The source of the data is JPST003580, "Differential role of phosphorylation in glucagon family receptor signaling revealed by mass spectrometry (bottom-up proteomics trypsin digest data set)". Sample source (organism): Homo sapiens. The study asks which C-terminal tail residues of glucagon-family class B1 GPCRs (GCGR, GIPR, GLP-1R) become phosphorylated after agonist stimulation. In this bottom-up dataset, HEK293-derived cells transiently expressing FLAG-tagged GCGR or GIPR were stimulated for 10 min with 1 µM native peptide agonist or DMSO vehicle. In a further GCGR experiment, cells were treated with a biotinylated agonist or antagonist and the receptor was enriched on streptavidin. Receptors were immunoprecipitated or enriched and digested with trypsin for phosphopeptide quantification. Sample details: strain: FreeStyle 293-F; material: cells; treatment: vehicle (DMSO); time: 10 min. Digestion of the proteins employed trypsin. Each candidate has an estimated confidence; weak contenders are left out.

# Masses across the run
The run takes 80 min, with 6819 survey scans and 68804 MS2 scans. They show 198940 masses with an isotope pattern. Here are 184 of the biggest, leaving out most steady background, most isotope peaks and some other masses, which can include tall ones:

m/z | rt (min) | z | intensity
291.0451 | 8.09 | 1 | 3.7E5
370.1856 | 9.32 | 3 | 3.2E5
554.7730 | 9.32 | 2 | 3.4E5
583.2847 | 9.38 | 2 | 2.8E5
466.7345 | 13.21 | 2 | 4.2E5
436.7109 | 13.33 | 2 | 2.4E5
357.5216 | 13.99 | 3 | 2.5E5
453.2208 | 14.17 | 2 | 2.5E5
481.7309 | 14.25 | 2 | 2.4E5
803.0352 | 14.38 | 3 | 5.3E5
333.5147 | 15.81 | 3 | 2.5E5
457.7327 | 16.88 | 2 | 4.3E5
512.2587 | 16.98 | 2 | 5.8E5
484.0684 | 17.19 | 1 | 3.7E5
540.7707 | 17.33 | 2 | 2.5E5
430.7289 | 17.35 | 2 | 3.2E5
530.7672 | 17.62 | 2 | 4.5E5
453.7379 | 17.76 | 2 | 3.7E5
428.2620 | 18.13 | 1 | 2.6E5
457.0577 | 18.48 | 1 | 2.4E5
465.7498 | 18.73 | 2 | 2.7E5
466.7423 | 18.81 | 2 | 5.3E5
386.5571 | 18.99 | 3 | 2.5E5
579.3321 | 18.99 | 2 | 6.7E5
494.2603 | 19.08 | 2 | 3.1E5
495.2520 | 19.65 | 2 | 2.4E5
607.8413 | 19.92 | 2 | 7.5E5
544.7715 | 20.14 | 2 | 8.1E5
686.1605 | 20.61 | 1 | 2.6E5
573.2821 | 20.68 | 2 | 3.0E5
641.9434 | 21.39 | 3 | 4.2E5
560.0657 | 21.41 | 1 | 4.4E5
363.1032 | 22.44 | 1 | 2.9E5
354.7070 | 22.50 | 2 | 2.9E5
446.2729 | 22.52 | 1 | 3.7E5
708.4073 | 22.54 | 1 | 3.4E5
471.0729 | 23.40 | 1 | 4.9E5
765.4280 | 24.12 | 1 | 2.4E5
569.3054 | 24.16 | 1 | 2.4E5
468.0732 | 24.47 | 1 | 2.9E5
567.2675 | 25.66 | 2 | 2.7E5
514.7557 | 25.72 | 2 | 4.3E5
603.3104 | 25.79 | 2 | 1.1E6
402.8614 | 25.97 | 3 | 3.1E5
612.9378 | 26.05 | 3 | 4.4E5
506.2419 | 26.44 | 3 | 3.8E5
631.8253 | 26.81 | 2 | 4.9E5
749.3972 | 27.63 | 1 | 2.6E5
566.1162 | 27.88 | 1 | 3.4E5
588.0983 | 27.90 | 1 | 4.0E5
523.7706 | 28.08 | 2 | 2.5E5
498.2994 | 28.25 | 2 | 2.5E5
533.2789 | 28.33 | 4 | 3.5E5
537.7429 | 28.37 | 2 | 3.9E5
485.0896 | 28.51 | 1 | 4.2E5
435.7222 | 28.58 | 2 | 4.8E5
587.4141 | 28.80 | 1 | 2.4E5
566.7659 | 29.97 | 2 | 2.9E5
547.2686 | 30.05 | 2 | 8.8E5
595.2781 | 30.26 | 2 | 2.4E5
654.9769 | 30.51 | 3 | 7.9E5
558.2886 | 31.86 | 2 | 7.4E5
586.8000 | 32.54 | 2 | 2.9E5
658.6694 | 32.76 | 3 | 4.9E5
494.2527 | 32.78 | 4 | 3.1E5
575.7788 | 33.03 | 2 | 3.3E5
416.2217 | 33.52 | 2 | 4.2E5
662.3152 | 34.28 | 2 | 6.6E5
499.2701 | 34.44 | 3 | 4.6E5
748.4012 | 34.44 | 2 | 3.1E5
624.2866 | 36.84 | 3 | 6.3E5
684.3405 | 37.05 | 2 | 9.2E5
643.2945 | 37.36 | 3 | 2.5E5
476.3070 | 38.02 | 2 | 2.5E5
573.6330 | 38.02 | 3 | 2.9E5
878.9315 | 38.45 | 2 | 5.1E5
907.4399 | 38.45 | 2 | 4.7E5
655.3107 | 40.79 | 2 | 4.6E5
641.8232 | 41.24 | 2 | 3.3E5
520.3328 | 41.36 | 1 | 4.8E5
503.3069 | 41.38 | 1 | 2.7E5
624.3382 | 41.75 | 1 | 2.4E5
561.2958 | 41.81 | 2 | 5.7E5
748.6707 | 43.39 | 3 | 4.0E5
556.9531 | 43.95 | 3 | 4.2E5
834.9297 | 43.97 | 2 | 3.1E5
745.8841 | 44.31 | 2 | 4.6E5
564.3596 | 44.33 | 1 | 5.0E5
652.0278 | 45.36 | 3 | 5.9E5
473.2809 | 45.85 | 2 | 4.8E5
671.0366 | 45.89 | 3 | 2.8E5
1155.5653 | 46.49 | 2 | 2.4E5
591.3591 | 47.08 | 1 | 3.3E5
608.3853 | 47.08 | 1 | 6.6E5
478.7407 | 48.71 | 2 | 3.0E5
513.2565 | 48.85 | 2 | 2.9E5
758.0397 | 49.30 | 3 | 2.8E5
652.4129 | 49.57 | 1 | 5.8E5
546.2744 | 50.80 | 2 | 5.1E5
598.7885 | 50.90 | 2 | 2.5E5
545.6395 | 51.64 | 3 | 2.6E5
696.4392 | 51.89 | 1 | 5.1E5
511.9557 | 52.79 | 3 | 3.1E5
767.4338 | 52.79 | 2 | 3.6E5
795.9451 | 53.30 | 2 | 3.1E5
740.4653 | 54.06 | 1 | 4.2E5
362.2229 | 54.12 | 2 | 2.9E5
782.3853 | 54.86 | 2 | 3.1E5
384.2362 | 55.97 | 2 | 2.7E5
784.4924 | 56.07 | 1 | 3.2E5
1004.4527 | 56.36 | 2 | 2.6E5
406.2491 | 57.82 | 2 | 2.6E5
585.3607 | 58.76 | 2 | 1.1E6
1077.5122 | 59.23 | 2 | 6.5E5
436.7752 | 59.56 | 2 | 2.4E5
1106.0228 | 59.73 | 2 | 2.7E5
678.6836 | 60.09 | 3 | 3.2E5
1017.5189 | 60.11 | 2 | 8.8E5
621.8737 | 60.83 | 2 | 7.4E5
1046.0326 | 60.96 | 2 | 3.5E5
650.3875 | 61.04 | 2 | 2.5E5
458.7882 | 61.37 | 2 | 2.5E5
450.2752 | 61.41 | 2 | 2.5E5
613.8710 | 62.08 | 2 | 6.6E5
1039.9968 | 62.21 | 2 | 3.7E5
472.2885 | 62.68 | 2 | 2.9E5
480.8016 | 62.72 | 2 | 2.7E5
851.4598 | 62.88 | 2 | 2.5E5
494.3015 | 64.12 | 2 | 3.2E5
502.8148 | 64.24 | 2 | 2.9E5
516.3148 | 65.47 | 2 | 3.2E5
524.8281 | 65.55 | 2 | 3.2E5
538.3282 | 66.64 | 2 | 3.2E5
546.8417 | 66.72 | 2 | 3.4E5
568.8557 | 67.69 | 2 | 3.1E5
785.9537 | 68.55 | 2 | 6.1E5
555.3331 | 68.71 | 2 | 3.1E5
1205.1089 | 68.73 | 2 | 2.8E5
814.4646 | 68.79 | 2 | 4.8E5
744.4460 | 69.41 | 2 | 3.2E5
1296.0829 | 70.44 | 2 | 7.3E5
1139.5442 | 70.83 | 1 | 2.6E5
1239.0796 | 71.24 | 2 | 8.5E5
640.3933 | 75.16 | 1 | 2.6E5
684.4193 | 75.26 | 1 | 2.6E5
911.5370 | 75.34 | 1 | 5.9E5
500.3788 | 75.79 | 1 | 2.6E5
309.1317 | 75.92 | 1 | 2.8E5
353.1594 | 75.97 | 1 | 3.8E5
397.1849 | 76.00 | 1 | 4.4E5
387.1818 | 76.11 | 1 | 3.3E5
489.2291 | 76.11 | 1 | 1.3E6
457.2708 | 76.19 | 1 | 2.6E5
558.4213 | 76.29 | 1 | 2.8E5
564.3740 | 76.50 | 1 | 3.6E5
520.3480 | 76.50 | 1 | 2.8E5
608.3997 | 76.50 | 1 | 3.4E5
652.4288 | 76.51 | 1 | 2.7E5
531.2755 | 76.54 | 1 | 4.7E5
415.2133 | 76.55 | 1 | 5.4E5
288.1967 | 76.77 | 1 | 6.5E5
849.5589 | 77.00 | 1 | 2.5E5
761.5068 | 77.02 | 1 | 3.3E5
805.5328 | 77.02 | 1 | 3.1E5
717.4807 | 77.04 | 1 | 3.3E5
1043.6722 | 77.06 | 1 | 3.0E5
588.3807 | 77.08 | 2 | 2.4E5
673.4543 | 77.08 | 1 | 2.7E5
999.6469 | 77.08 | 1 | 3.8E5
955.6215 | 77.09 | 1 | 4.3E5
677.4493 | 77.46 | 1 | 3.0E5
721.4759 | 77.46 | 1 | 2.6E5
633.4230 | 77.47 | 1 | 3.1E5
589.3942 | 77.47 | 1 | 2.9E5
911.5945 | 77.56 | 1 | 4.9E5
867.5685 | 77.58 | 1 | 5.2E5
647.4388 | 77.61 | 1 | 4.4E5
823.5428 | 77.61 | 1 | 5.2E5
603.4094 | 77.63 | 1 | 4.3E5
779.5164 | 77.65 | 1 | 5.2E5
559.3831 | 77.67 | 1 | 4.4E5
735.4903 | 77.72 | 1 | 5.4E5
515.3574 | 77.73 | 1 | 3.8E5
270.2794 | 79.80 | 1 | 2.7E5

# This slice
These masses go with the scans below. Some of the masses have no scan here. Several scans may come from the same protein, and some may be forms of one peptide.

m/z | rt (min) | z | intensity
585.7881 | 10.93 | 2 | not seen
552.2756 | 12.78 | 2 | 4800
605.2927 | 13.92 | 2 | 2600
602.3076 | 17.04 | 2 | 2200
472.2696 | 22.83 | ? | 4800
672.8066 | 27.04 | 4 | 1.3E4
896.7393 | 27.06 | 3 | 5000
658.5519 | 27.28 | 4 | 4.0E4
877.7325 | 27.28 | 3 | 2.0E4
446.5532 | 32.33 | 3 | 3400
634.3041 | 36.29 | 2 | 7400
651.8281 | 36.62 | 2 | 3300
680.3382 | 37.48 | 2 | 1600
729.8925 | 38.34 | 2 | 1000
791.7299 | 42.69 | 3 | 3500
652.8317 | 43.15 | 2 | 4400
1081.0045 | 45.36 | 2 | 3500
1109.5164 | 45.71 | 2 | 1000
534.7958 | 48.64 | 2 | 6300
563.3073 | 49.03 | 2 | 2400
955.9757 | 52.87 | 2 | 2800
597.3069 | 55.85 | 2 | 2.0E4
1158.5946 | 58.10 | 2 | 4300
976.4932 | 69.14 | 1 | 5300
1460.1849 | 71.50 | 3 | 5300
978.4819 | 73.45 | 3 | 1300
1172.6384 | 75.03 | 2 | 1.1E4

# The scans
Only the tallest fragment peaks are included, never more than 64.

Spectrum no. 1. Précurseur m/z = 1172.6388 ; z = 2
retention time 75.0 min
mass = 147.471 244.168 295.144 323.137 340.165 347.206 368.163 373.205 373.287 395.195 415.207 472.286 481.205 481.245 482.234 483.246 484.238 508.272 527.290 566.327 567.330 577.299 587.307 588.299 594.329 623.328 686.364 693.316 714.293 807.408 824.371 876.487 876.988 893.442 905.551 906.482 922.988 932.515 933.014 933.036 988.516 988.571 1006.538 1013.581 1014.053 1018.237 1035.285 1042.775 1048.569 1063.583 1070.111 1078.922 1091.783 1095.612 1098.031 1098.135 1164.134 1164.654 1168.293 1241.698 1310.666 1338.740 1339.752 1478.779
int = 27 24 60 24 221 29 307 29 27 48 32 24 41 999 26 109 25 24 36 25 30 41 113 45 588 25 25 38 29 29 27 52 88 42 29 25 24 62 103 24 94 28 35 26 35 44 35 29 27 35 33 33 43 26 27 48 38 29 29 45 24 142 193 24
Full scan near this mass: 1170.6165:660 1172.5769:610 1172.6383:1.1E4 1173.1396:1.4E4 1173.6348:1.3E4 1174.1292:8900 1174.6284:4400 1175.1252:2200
Identified fragments: y2 +PK 244.17 | y3 +E 373.21 | y4 +V 472.29 | y5 +D 587.31 | y6 +V 686.36 | y9 +TLL 1013.58 | y11 +LD 1241.70 | y12 +P 1338.74 | y17^2 932.52 | b2 +[+57.0215]-YF 368.16 | b3 +I 481.25 | b4 +L 594.33 | b7 +PDS 893.44 | b8 +L 1006.54 | b8-H2O 988.52 | a2 340.17 | prec-NH3^2 1164.13 | y17^2+i 933.01 | y12+i 1339.75
Possible identities:
1. [+57.0215]-YFILPDSLPLDTLLVDVEPK - more likely than not

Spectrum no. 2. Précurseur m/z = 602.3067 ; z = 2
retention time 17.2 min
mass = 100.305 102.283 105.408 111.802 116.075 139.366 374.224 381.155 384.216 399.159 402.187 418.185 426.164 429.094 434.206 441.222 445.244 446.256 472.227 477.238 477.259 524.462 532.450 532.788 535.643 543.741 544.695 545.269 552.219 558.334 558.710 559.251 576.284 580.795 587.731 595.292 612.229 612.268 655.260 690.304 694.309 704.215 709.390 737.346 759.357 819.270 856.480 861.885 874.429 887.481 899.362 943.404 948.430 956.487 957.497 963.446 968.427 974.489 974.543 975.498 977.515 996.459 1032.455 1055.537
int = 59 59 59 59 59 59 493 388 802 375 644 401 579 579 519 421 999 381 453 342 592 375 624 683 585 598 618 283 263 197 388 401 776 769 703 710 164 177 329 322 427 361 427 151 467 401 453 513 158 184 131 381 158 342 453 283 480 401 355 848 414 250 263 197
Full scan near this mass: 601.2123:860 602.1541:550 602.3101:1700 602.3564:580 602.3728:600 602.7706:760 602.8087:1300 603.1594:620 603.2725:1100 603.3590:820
Identified fragments: y4 445.24 | y5 +I 558.33 | y8 +TNN 887.48 | y9 +S 974.49 | b4 418.19 | b7 +NNI 759.36 | y9-H2O 956.49
Possible identities:
1. [+57.0215]-TASTNNIAQAR - less likely
2. ASNNTASIAQAR - less likely
More than one sequence is compatible with the scan.

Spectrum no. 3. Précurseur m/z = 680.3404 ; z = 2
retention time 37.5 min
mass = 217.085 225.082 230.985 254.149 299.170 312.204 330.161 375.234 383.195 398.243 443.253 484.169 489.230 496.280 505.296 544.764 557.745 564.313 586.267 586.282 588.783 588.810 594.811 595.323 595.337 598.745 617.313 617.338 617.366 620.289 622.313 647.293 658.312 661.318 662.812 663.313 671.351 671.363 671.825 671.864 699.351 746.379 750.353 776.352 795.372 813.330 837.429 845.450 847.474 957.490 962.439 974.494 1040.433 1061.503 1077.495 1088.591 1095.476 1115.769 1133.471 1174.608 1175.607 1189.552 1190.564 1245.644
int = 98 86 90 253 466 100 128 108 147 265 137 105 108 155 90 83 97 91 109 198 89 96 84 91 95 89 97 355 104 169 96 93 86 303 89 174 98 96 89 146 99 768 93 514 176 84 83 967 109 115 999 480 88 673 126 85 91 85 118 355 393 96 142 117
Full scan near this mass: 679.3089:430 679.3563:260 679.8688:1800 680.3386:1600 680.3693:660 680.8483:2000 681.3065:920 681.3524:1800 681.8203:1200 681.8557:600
Identified fragments: y6 661.32 | y7 +D 776.35 | y8 +W 962.44 | y9 +V 1061.50 | y10 +Q 1189.55 | b2 +[+57.0215]-LQ 299.17 | b3 +V 398.24 | b5 +WD 699.35 | y10-H2O^2 586.28 | a5 671.35 | prec-NH3^2 671.83
Possible identities:
1. [+57.0215]-LQVWDTAGQER - more likely than not

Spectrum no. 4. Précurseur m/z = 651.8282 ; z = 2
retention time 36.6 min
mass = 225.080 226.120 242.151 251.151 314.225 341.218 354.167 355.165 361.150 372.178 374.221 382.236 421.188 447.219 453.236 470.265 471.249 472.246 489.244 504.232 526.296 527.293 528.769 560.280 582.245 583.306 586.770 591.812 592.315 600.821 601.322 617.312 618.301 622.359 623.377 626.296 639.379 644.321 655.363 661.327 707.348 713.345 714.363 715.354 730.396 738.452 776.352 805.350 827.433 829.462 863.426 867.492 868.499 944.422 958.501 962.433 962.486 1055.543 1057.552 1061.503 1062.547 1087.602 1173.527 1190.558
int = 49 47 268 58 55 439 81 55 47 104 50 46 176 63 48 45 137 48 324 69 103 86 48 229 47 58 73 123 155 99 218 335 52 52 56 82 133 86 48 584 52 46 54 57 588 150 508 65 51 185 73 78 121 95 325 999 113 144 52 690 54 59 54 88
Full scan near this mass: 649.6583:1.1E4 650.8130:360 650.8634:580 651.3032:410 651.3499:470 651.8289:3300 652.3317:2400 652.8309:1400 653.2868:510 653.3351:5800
Identified fragments: y4 489.24 | y5 +A 560.28 | y6 +T 661.33 | y7 +D 776.35 | y8 +W 962.43 | y9 +V 1061.50 | b2 +LQ 242.15 | b3 +V 341.22 | b4 +W 527.29 | y8-H2O 944.42 | y10-NH3^2 586.77
Possible identities:
1. LQVWDTAGQER - almost certain

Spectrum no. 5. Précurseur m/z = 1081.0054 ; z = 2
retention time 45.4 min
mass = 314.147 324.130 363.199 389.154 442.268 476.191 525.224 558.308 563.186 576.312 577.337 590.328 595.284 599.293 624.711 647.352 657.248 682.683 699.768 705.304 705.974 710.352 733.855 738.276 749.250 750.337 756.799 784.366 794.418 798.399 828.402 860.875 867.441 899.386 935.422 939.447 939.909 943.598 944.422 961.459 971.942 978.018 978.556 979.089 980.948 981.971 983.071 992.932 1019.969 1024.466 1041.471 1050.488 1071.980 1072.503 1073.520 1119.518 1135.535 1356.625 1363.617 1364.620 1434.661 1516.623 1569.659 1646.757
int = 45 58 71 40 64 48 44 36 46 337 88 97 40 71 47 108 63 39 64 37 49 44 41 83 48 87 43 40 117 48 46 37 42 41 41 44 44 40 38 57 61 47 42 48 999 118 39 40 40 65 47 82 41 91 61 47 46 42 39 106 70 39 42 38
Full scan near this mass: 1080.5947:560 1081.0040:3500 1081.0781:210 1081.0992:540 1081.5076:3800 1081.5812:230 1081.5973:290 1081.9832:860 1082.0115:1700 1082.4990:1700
Identified fragments: y3 +STR 363.20 | y5 +LN 590.33 | y8 +FSD 939.45 | y10^2 +YS 595.28 | y12 +SS 1363.62 | y13 +A 1434.66 | y19^2 980.95 | y20^2 +S 1024.47 | b9 798.40 | b12 +SSY 1135.54 | y19-H2O^2 971.94 | prec-NH3^2 1072.50
Possible identities:
1. LSPPSSSAASSYSFSDLNSTR - highly likely

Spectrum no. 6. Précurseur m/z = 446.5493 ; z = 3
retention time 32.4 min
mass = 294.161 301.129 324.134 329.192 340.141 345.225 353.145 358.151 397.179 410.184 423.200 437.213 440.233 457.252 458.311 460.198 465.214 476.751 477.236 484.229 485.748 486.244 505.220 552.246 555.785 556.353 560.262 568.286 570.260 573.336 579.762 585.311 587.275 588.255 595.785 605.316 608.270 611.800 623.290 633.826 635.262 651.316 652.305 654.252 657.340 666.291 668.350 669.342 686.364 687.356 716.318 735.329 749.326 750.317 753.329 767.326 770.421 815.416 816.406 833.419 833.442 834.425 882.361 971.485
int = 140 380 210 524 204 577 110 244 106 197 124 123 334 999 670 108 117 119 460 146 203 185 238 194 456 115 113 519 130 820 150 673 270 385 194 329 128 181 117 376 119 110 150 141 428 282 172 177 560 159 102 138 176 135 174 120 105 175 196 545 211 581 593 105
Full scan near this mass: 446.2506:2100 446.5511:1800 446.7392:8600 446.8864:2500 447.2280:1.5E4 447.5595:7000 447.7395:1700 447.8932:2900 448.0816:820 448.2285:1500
Identified fragments: y3 +GPR 329.19 | y4 +Q 457.25 | y5 +Q 585.31 | y6 +T 686.36 | y7 +F 833.42 | y8^2 +H 485.75 | y10^2 +GY 595.79 | b4 505.22 | b6 +FT 753.33 | y4-NH3 440.23 | y5-NH3 568.29 | y6-H2O 668.35 | y6-NH3 669.34 | y7-H2O 815.42 | y7-NH3 816.41 | y8-NH3^2 477.24 | y10-NH3^2 587.28 | b6-H2O 735.33 | internal GYH 358.15 | y7+i 834.43
Possible identities:
1. FGYHFTQQGPR - almost certain
Probably mixed in: DLHDANTDLIGR (3+, m/z 447.22): y3 345.23 | y4 458.31 | b5 552.25 | y5 573.34 | b8 882.36

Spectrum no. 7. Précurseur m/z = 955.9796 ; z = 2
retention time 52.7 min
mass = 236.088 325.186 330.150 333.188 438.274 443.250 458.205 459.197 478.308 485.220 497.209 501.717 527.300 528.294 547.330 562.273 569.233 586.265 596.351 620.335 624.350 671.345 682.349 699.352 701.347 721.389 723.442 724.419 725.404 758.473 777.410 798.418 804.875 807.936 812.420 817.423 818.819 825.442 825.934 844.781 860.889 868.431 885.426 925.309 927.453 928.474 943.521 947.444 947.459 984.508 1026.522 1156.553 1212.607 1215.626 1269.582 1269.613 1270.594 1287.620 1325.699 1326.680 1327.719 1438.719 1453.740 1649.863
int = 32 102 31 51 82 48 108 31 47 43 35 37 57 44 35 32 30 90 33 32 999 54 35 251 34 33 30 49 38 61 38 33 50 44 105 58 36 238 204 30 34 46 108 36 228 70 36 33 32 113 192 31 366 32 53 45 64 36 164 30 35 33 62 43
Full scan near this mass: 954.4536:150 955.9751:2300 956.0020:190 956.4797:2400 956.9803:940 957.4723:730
Identified fragments: y3 +GTR 333.19 | y5 +PP 527.30 | y6 +P 624.35 | y7 +T 725.40 | y8 +S 812.42 | y9 +D 927.45 | y10 +V 1026.52 | y11 +W 1212.61 | y12 +L 1325.70 | y13 +Q 1453.74 | y15 +PV 1649.86 | y15^2 825.44 | b4 458.21 | b5 +Q 586.27 | b6 +L 699.35 | b7 +W 885.43 | b8 +V 984.51 | b11 +DST 1287.62 | b5-NH3 569.23 | b11-H2O 1269.58 | b11-NH3 1270.59 | prec-NH3^2 947.46 | internal PVQ 325.19 | internal PVQL 438.27 | internal C[+57.0215]PVQ 485.22
Possible identities:
1. TC[+57.0215]PVQLWVDSTPPPGTR - almost certain

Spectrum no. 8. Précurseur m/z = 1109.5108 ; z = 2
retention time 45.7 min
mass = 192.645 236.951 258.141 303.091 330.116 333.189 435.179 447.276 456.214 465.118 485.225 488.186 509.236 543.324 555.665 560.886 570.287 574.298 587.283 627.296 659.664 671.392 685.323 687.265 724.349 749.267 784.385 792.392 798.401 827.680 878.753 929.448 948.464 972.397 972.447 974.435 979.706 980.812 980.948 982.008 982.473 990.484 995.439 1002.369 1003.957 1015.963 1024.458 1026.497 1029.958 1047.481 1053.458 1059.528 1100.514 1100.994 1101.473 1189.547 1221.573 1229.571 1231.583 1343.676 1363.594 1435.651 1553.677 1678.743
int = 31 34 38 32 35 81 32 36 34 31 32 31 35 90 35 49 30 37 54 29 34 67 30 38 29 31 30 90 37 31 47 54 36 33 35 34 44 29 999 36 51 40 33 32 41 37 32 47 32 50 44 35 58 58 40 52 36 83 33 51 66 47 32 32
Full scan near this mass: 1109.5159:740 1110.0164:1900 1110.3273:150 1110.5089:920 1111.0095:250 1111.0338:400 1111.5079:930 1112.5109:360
Identified fragments: y7 792.39 | y9 +SF 1026.50 | y10 +Y 1189.55 | y12 +SS 1363.59 | y19^2 980.95 | y20^2 +S 1024.46 | b2 +[+57.0215]-LS 258.14 | b8 784.39 | y19-NH3^2 972.45 | y20-NH3^2 1015.96 | prec-H2O^2 1100.51 | prec-NH3^2 1100.99
Possible identities:
1. [+57.0215]-LSPPSSSAASSYSFSDLNSTR - about even

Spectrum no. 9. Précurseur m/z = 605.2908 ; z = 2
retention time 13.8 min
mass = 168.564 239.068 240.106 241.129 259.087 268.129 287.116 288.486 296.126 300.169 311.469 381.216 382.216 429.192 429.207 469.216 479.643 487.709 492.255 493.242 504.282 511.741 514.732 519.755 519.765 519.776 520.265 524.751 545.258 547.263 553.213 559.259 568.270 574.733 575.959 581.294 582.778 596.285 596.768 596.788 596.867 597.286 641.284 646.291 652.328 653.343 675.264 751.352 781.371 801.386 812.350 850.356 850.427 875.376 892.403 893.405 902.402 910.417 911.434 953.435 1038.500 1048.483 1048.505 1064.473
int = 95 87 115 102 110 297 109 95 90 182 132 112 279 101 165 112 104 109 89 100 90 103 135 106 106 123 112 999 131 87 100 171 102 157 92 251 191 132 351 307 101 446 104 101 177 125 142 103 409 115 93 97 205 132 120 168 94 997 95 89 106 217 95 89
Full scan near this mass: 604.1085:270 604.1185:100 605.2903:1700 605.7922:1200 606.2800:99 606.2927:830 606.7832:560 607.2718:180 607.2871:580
Identified fragments: y3 +YAK 381.22 | y5 +AE 581.29 | y6 +A 652.33 | y7 +E 781.37 | y8 +E 910.42 | y9 +K 1038.50 | y9^2 519.76 | b2 +[+57.0215]-NK 300.17 | b3 +E 429.21 | y4-H2O 492.26 | y8-H2O 892.40 | y8-NH3 893.41 | b7-NH3 812.35 | b8-H2O^2 487.71 | prec-H2O^2 596.29 | prec-NH3^2 596.77
Possible identities:
1. [+57.0215]-NKEEAAEYAK - highly likely

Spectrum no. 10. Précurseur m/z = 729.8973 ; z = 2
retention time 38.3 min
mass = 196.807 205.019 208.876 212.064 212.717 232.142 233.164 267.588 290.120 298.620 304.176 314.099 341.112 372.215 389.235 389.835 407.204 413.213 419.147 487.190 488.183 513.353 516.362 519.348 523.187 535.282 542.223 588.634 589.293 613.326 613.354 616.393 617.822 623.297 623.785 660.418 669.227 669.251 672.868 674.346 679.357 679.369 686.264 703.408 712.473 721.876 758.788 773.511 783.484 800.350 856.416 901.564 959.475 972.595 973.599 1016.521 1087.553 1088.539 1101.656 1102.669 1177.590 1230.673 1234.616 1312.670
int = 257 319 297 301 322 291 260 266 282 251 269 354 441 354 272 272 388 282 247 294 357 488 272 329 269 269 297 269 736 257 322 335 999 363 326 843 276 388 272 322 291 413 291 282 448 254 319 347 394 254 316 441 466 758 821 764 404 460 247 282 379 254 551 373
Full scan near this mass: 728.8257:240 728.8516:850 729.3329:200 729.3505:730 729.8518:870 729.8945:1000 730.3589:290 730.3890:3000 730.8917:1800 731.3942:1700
Identified fragments: -
Possible identities: unknown

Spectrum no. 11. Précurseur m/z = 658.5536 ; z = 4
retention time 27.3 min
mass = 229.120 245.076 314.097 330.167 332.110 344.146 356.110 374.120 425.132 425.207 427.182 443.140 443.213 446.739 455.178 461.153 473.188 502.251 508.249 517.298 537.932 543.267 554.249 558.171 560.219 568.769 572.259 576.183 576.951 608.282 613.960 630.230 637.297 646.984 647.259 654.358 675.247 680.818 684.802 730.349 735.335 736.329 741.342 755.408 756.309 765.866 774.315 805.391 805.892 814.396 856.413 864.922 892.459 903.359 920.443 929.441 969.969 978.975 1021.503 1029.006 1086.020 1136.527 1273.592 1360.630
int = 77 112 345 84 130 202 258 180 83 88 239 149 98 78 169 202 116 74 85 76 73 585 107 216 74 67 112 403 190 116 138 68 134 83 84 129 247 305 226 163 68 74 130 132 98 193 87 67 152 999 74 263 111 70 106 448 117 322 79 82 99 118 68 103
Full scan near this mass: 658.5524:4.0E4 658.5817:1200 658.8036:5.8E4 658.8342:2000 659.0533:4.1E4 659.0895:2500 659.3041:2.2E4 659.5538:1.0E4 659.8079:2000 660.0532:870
Identified fragments: y4 517.30 | y5 +H 654.36 | y6 +T 755.41 | y7 +H 892.46 | y7^2 446.74 | y8 +E 1021.50 | y9 +D 1136.53 | y9^2 568.77 | y10 +H 1273.59 | y10^2 637.30 | y10^3 425.21 | y11 +S 1360.63 | y11^2 680.82 | y12^2 +V 730.35 | y13^2 +A 765.87 | y14^2 +P 814.40 | y14^3 543.27 | y15^2 +T 864.92 | y15^3 576.95 | y16^2 +E 929.44 | y17^2 +V 978.98 | y19^2 +DV 1086.02 | b3 +DSE 332.11 | b4 +E 461.15 | b5 +D 576.18 | b6 +V 675.25 | b7 +V 774.32 | b8 +E 903.36 | y8-H2O^2 502.25 | y14-H2O^2 805.39 | y14-NH3^2 805.89 | y15-NH3^2 856.41 | y16-H2O^2 920.44 | y17-H2O^2 969.97 | b3-H2O 314.10 | b4-H2O 443.14 | b5-H2O 558.17 | b7-H2O 756.31 | internal VE 229.12 | internal ED 245.08 | internal VET 330.17 | internal EDV 344.15 | internal EED-H2O 356.11 | internal EED 374.12 | internal EDVV 443.21 | internal EEDV 473.19 | internal HQEI 508.25
Possible identities:
1. DSEEDVVETPAVSHDEHTHQEIK - almost certain

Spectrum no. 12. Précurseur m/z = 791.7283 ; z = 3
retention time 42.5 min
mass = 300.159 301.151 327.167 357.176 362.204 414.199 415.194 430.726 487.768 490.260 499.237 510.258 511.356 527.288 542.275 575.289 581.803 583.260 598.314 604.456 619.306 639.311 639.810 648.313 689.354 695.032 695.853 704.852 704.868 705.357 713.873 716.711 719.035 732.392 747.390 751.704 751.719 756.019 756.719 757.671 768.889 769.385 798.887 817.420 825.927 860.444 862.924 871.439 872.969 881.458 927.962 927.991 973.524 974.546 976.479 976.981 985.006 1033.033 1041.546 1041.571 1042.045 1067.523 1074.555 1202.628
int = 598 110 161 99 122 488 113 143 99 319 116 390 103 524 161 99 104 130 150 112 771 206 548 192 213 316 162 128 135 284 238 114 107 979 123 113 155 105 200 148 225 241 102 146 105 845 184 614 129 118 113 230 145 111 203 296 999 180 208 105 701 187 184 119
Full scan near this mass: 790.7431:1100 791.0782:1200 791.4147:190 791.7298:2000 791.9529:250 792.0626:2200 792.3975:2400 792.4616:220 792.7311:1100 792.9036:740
Identified fragments: -
Possible identities: no confident match

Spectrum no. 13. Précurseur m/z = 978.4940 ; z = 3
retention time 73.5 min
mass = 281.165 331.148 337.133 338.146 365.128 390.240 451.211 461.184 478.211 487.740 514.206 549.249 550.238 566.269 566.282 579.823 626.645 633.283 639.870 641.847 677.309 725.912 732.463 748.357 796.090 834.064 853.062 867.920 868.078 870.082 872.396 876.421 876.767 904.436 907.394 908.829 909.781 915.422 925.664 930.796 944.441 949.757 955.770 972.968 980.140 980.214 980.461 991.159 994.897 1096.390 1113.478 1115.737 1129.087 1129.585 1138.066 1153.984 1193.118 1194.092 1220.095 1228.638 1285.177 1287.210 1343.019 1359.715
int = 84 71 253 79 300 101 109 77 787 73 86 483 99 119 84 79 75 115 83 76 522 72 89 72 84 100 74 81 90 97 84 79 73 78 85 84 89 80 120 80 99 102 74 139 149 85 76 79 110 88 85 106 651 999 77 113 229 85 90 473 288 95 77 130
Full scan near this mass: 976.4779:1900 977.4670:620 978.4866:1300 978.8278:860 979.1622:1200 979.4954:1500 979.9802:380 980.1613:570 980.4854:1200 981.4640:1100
Identified fragments: y19^2 1129.09 | y20^2 +Q 1193.12 | y21^2 +A 1228.64 | y22^2 +L 1285.18 | b2 +[+57.0215]-C[+57.0215]F 365.13 | b3 +L 478.21 | b4 +A 549.25 | b5 +Q 677.31 | a2 337.13 | y19^2+i 1129.59
Possible identities:
1. [+57.0215]-C[+57.0215]FLAQPVTLLDIYTHWQQTSELGR - about even

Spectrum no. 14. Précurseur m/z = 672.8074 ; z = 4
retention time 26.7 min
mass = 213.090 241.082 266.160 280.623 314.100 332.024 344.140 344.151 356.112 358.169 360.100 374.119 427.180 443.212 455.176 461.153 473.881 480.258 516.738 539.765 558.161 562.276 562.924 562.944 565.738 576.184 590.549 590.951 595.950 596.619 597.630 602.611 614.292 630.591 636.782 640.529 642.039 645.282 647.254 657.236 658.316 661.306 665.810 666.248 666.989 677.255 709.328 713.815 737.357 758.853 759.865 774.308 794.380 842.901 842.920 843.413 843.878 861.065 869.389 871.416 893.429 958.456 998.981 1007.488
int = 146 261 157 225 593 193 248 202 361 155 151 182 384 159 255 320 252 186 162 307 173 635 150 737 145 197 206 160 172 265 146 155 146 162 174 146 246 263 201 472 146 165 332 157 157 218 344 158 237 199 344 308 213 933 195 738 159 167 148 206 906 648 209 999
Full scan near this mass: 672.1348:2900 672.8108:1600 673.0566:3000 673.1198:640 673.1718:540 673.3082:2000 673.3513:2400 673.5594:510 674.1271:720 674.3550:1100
Identified fragments: y8^2 539.77 | y10^2 +HD 665.81 | y11^2 +S 709.33 | y12^2 +V 758.85 | y13^2 +A 794.38 | y14^2 +P 842.90 | y14^3 562.28 | y15^2 +T 893.43 | y15^3 595.95 | y17^2 +VE 1007.49 | b4 461.15 | b5 +D 576.18 | b7 +VV 774.31 | y17-NH3^2 998.98 | b3-H2O 314.10 | b5-H2O 558.16 | b6-H2O 657.24 | internal EED 374.12 | internal EDVV 443.21
Possible identities:
1. DSEEDVVETPAVSHDEHTH[+57.0215]QEIK - less likely
2. DSEEDVVETPAVSHDEH[+57.0215]THQEIK - less likely
3. DSEEDVVETPAVSH[+57.0215]DEHTHQEIK - less likely
4. DSEEDVVETPAVSHDEHTHQE[+57.0215]IK - less likely
The fragments leave the site open.

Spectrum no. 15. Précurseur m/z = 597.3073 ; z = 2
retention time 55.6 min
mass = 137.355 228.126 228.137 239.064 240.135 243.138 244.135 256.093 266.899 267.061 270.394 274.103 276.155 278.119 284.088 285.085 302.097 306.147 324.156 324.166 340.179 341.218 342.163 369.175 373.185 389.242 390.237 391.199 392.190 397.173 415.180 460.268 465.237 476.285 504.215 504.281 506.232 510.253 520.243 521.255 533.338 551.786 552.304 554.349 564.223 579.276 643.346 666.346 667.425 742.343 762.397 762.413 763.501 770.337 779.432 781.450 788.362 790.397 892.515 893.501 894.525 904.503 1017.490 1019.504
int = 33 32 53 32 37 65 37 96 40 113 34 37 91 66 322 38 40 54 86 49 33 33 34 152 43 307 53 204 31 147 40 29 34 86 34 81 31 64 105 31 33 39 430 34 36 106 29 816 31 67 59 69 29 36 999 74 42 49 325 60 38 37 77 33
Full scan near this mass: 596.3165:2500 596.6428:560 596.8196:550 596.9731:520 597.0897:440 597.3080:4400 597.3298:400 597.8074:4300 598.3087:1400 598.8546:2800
Identified fragments: y2 +EK 276.16 | y3 +L 389.24 | y4 +Y 552.30 | y5 +N 666.35 | y6 +L 779.43 | y7 +I 892.52 | y8^2 +D 504.28 | b2 +[+57.0215]-ED 302.10 | b3 +I 415.18 | y6-NH3 762.40 | b2-H2O 284.09 | b3-H2O 397.17 | b4-H2O 510.25 | a2 274.10 | internal ILN 341.22 | internal LNY 391.20 | internal NYLE 520.24
Possible identities:
1. [+57.0215]-EDILNYLEK - less likely
2. ED[+57.0215]ILNYLEK - less likely
3. E[+57.0215]DILNYLEK - less likely
The fragments leave the site open.

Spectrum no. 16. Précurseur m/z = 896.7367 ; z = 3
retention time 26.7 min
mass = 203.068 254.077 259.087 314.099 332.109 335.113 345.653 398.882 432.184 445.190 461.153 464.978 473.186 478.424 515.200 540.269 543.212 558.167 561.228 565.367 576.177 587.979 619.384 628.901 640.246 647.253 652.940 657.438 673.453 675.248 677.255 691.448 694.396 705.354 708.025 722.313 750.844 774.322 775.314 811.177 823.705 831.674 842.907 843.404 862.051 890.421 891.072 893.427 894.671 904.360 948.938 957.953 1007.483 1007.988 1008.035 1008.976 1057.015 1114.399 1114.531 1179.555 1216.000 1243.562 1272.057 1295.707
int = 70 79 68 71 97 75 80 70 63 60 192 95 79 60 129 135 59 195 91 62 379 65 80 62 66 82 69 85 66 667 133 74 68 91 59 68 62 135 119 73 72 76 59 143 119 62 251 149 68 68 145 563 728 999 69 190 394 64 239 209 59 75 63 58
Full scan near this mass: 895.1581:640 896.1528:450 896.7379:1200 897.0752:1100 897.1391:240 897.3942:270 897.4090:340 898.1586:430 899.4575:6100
Identified fragments: y14^2 842.91 | y15^2 +T 893.43 | y16^2 +E 957.95 | y17^2 +V 1007.48 | y18^2 +V 1057.02 | y19^2 +D 1114.53 | y21^2 +EE 1243.56 | b2 +DS 203.07 | b3 +E 332.11 | b4 +E 461.15 | b5 +D 576.18 | b6 +V 675.25 | b7 +V 774.32 | y16-H2O^2 948.94 | b3-H2O 314.10 | b5-H2O 558.17 | a6 647.25 | prec-NH3^3 891.07 | internal EEDV 473.19 | y17^2+i 1007.99
Possible identities:
1. DSEEDVVETPAVSHDEHTH[+57.0215]QEIK - less likely
2. DSEEDVVETPAVSHDEH[+57.0215]THQEIK - less likely
3. DSEEDVVETPAVSH[+57.0215]DEHTHQEIK - less likely
The fragments leave the site open.

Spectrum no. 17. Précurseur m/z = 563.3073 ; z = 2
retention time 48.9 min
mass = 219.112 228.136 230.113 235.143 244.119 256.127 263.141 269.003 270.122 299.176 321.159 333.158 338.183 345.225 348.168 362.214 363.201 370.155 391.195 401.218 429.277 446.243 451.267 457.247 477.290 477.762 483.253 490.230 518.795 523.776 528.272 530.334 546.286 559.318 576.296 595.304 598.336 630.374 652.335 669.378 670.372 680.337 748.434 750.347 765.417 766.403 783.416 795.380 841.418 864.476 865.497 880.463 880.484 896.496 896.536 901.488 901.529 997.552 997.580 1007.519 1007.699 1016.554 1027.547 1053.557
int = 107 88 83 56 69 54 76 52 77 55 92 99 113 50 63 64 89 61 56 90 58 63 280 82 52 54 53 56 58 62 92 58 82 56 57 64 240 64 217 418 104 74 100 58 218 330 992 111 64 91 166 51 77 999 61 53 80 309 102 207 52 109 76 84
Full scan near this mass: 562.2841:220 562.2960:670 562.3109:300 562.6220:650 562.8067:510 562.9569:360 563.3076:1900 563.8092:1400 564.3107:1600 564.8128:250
Identified fragments: y2 +YR 338.18 | y3 +L 451.27 | y4 +F 598.34 | y5 +A 669.38 | y6 +N 783.42 | y7 +L 896.50 | y8 +T 997.55 | b2 +[+57.0215]-AT 230.11 | b4 +LN 457.25 | b5 +A 528.27 | y2-NH3 321.16 | y5-NH3 652.34 | y6-NH3 766.40 | internal AF 219.11 | internal LN 228.14 | internal NAF 333.16 | internal LNAF 446.24
Possible identities:
1. [+57.0215]-ATLNAFLYR - highly likely

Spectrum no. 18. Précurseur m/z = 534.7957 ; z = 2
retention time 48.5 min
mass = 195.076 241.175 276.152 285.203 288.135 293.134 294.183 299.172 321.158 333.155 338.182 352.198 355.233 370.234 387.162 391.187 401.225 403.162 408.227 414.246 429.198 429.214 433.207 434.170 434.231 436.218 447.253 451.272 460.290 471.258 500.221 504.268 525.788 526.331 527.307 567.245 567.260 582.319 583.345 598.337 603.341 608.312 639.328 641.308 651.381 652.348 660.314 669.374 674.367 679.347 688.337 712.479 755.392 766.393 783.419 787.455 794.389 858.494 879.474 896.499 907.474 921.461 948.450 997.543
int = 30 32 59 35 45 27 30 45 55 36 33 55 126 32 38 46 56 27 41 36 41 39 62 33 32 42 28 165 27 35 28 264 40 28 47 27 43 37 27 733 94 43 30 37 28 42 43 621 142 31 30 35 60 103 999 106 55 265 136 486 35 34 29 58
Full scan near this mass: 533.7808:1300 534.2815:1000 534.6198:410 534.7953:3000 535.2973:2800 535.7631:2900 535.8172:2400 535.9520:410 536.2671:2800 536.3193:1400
Relative to scan 17, the neutral mass is about 57.02 Da lighter. Recurring here: scan 17's y2, y3, y4, y5, y6, y7 and y8. Shifted by that mass: scan 17's b5 to 471.26.
Identified fragments: y2 +YR 338.18 | y3 +L 451.27 | y4 +F 598.34 | y5 +A 669.37 | y6 +N 783.42 | y7 +L 896.50 | y8 +T 997.54 | b5 471.26 | y2-NH3 321.16 | y5-NH3 652.35 | y6-NH3 766.39 | y7-NH3 879.47 | prec-H2O^2 525.79 | internal LNA 299.17 | internal NAF 333.16
Possible identities:
1. ATLNAFLYR - almost certain

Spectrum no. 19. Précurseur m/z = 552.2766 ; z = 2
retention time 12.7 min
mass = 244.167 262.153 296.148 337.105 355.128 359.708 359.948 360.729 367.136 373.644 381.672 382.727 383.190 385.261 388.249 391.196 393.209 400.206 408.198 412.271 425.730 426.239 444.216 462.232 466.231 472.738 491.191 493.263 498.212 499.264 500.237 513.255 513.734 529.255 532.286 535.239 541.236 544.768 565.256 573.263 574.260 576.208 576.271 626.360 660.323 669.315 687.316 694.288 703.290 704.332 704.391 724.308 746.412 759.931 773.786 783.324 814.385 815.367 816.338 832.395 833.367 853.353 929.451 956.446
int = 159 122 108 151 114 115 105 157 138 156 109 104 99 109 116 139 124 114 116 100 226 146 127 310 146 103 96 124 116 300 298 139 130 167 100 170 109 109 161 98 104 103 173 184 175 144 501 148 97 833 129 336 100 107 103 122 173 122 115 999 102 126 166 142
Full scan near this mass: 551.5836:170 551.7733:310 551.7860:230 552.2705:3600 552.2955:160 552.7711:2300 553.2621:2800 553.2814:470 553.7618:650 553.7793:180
Identified fragments: -
Possible identities: unidentified

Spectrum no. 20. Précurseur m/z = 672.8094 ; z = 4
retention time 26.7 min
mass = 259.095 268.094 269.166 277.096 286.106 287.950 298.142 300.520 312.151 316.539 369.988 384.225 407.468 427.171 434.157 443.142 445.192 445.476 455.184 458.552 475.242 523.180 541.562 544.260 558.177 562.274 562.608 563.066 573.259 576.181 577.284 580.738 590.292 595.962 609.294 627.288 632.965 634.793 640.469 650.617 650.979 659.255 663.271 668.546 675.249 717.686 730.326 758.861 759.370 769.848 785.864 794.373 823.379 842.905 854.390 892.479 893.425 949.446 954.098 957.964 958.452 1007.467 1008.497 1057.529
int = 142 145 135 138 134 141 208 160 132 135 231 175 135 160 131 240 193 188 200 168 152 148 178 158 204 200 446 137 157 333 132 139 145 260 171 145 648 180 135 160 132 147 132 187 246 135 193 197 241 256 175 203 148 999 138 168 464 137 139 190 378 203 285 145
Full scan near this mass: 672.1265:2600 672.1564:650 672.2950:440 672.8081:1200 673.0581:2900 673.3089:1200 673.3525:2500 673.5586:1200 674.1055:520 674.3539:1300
Identified fragments: y7^2 475.24 | y12^2 758.86 | y13^2 +A 794.37 | y14^2 +P 842.91 | y14^3 562.27 | y15^2 +T 893.43 | y15^3 595.96 | y16^2 +E 957.96 | y17^2 +V 1007.47 | b5 576.18 | b6 +V 675.25 | y13-NH3^2 785.86 | y16-NH3^2 949.45 | b4-H2O 443.14 | b5-H2O 558.18 | prec-NH3^4 668.55 | y12^2+i 759.37
Possible identities:
1. DSEEDVVETPAVSHDEHTH[+57.0215]QEIK - less likely
2. DSEEDVVETPAVSH[+57.0215]DEHTHQEIK - less likely
3. DSEEDVVETPAVSHDEH[+57.0215]THQEIK - less likely
The fragments leave the site open.

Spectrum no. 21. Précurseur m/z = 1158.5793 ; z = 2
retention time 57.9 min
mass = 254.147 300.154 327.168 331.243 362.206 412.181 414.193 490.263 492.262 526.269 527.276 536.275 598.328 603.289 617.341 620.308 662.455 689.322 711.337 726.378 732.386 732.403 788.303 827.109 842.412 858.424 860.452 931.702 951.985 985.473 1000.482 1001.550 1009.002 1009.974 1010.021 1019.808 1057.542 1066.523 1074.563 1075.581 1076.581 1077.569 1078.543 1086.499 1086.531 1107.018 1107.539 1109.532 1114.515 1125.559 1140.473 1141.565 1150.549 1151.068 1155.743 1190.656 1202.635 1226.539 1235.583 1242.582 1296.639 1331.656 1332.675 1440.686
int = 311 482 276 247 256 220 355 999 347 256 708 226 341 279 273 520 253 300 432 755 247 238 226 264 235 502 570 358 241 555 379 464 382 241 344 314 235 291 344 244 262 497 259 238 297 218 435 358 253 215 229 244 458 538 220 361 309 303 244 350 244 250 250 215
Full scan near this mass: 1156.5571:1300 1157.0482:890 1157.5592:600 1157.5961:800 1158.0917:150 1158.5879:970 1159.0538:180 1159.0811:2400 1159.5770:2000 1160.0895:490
Identified fragments: y3 +QSK 362.21 | y4 +Q 490.26 | y6 +LE 732.39 | y7 +Q 860.45 | y9 +TL 1074.56 | y10 +Q 1202.64 | y11 +E 1331.66 | y16^2 951.99 | y17^2 +N 1009.00 | b3 +DAL 300.15 | b4 +N 414.19 | b5 +L 527.28 | b6 +A 598.33 | b7 +Q 726.38 | b9 +MQ 985.47 | b10 +E 1114.52 | b11 +Q 1242.58 | y9-NH3 1057.54 | y17-NH3^2 1000.48
Possible identities:
1. DALNLAQMQEQTLQLEQQSK - almost certain

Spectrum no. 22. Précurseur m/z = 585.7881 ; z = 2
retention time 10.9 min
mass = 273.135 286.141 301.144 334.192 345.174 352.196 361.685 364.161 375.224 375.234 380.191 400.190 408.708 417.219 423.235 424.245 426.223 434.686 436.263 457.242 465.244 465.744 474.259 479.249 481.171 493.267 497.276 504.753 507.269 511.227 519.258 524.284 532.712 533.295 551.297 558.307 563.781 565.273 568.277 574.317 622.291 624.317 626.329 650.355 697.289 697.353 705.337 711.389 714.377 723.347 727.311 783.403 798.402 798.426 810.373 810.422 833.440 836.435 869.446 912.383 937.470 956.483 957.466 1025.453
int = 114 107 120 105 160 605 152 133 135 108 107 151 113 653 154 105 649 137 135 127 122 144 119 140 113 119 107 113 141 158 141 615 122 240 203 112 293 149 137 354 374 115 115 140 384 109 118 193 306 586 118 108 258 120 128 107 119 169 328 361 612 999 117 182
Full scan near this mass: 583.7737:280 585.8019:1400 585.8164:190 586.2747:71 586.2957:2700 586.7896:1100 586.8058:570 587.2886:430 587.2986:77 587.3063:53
Identified fragments: -
Possible identities: no peptide assigned

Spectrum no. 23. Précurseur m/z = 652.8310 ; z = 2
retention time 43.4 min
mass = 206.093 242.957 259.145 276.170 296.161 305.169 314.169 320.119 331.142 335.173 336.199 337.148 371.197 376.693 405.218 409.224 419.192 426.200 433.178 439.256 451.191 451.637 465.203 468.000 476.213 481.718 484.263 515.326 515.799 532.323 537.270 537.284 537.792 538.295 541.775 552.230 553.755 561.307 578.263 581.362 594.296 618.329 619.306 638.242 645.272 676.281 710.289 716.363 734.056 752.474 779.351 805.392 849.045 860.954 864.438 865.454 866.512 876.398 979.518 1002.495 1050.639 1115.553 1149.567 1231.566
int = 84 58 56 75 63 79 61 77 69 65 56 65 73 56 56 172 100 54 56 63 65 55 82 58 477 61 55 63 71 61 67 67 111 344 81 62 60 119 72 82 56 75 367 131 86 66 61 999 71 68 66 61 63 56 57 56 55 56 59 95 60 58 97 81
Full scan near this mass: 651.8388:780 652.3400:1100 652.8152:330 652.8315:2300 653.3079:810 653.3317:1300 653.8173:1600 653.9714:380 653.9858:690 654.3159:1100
Identified fragments: y5 619.31 | y6 +P 716.36 | b3 +[+57.0215]-VFD 419.19 | b4 +G 476.21 | a2 276.17
Possible identities:
1. [+57.0215]-VFDGIPPPYDK - about even

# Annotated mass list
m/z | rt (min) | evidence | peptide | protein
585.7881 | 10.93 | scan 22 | unassigned | -
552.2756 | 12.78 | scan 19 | unassigned | -
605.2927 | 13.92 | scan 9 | [+57.0215]-NKEEAAEYAK | RPS6
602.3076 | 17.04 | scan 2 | [+57.0215]-TASTNNIAQAR (only a guess) | GNG12, if the peptide is right
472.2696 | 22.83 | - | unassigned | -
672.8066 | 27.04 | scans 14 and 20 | DSEEDVVETPAVSHDEHTH[+57.0215]QEIK (only a guess) | DBT, if the peptide is right
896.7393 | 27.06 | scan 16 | DSEEDVVETPAVSHDEHTH[+57.0215]QEIK (only a guess) | DBT, if the peptide is right
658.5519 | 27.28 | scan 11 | DSEEDVVETPAVSHDEHTHQEIK | DBT
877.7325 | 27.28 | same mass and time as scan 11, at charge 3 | DSEEDVVETPAVSHDEHTHQEIK | DBT
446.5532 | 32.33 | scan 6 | FGYHFTQQGPR | TMOD1 (or a close relative)
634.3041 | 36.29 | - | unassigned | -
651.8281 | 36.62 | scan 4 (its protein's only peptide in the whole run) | LQVWDTAGQER | RAB13 (rests on one peptide)
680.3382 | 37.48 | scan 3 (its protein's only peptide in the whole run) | [+57.0215]-LQVWDTAGQER (uncertain) | RAB13, if the peptide is right (rests on one peptide)
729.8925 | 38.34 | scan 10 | unassigned | -
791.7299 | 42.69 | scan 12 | unassigned | -
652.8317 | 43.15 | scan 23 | [+57.0215]-VFDGIPPPYDK (only a guess) | RPL13A (or a close relative), if the peptide is right
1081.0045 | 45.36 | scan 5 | LSPPSSSAASSYSFSDLNSTR | EMD
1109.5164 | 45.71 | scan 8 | [+57.0215]-LSPPSSSAASSYSFSDLNSTR (only a guess) | EMD, if the peptide is right
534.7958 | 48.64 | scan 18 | ATLNAFLYR | ATAD3A (or a close relative)
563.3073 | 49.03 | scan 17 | [+57.0215]-ATLNAFLYR | ATAD3A (or a close relative)
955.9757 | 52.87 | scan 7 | TC[+57.0215]PVQLWVDSTPPPGTR | TP53
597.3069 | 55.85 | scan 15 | [+57.0215]-EDILNYLEK (site uncertain) | DBT
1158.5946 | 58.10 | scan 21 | DALNLAQMQEQTLQLEQQSK | ATAD3A (or a close relative)
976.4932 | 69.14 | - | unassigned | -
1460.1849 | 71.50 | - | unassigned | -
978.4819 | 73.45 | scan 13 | [+57.0215]-C[+57.0215]FLAQPVTLLDIYTHWQQTSELGR (only a guess) | TCOF1, if the peptide is right
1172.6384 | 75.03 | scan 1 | [+57.0215]-YFILPDSLPLDTLLVDVEPK (uncertain) | SNRPD1, if the peptide is right

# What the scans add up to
- Scans 11 and 15: 2 peptides of Lipoamide acyltransferase component of branched-chain alpha-keto acid dehydrogenase complex, mitochondrial (DBT, P11182). These scans cover residues 145-167 and 203-211 of its 482 residues. Scans 14, 16 and 20 may belong here too.
- Scans 17, 18 and 21: 2 peptides of ATPase family AAA domain-containing protein 3A (ATAD3A, Q9NVI7). These scans cover residues 73-92 and 431-439 of its 586 residues. Each could also come from a close relative.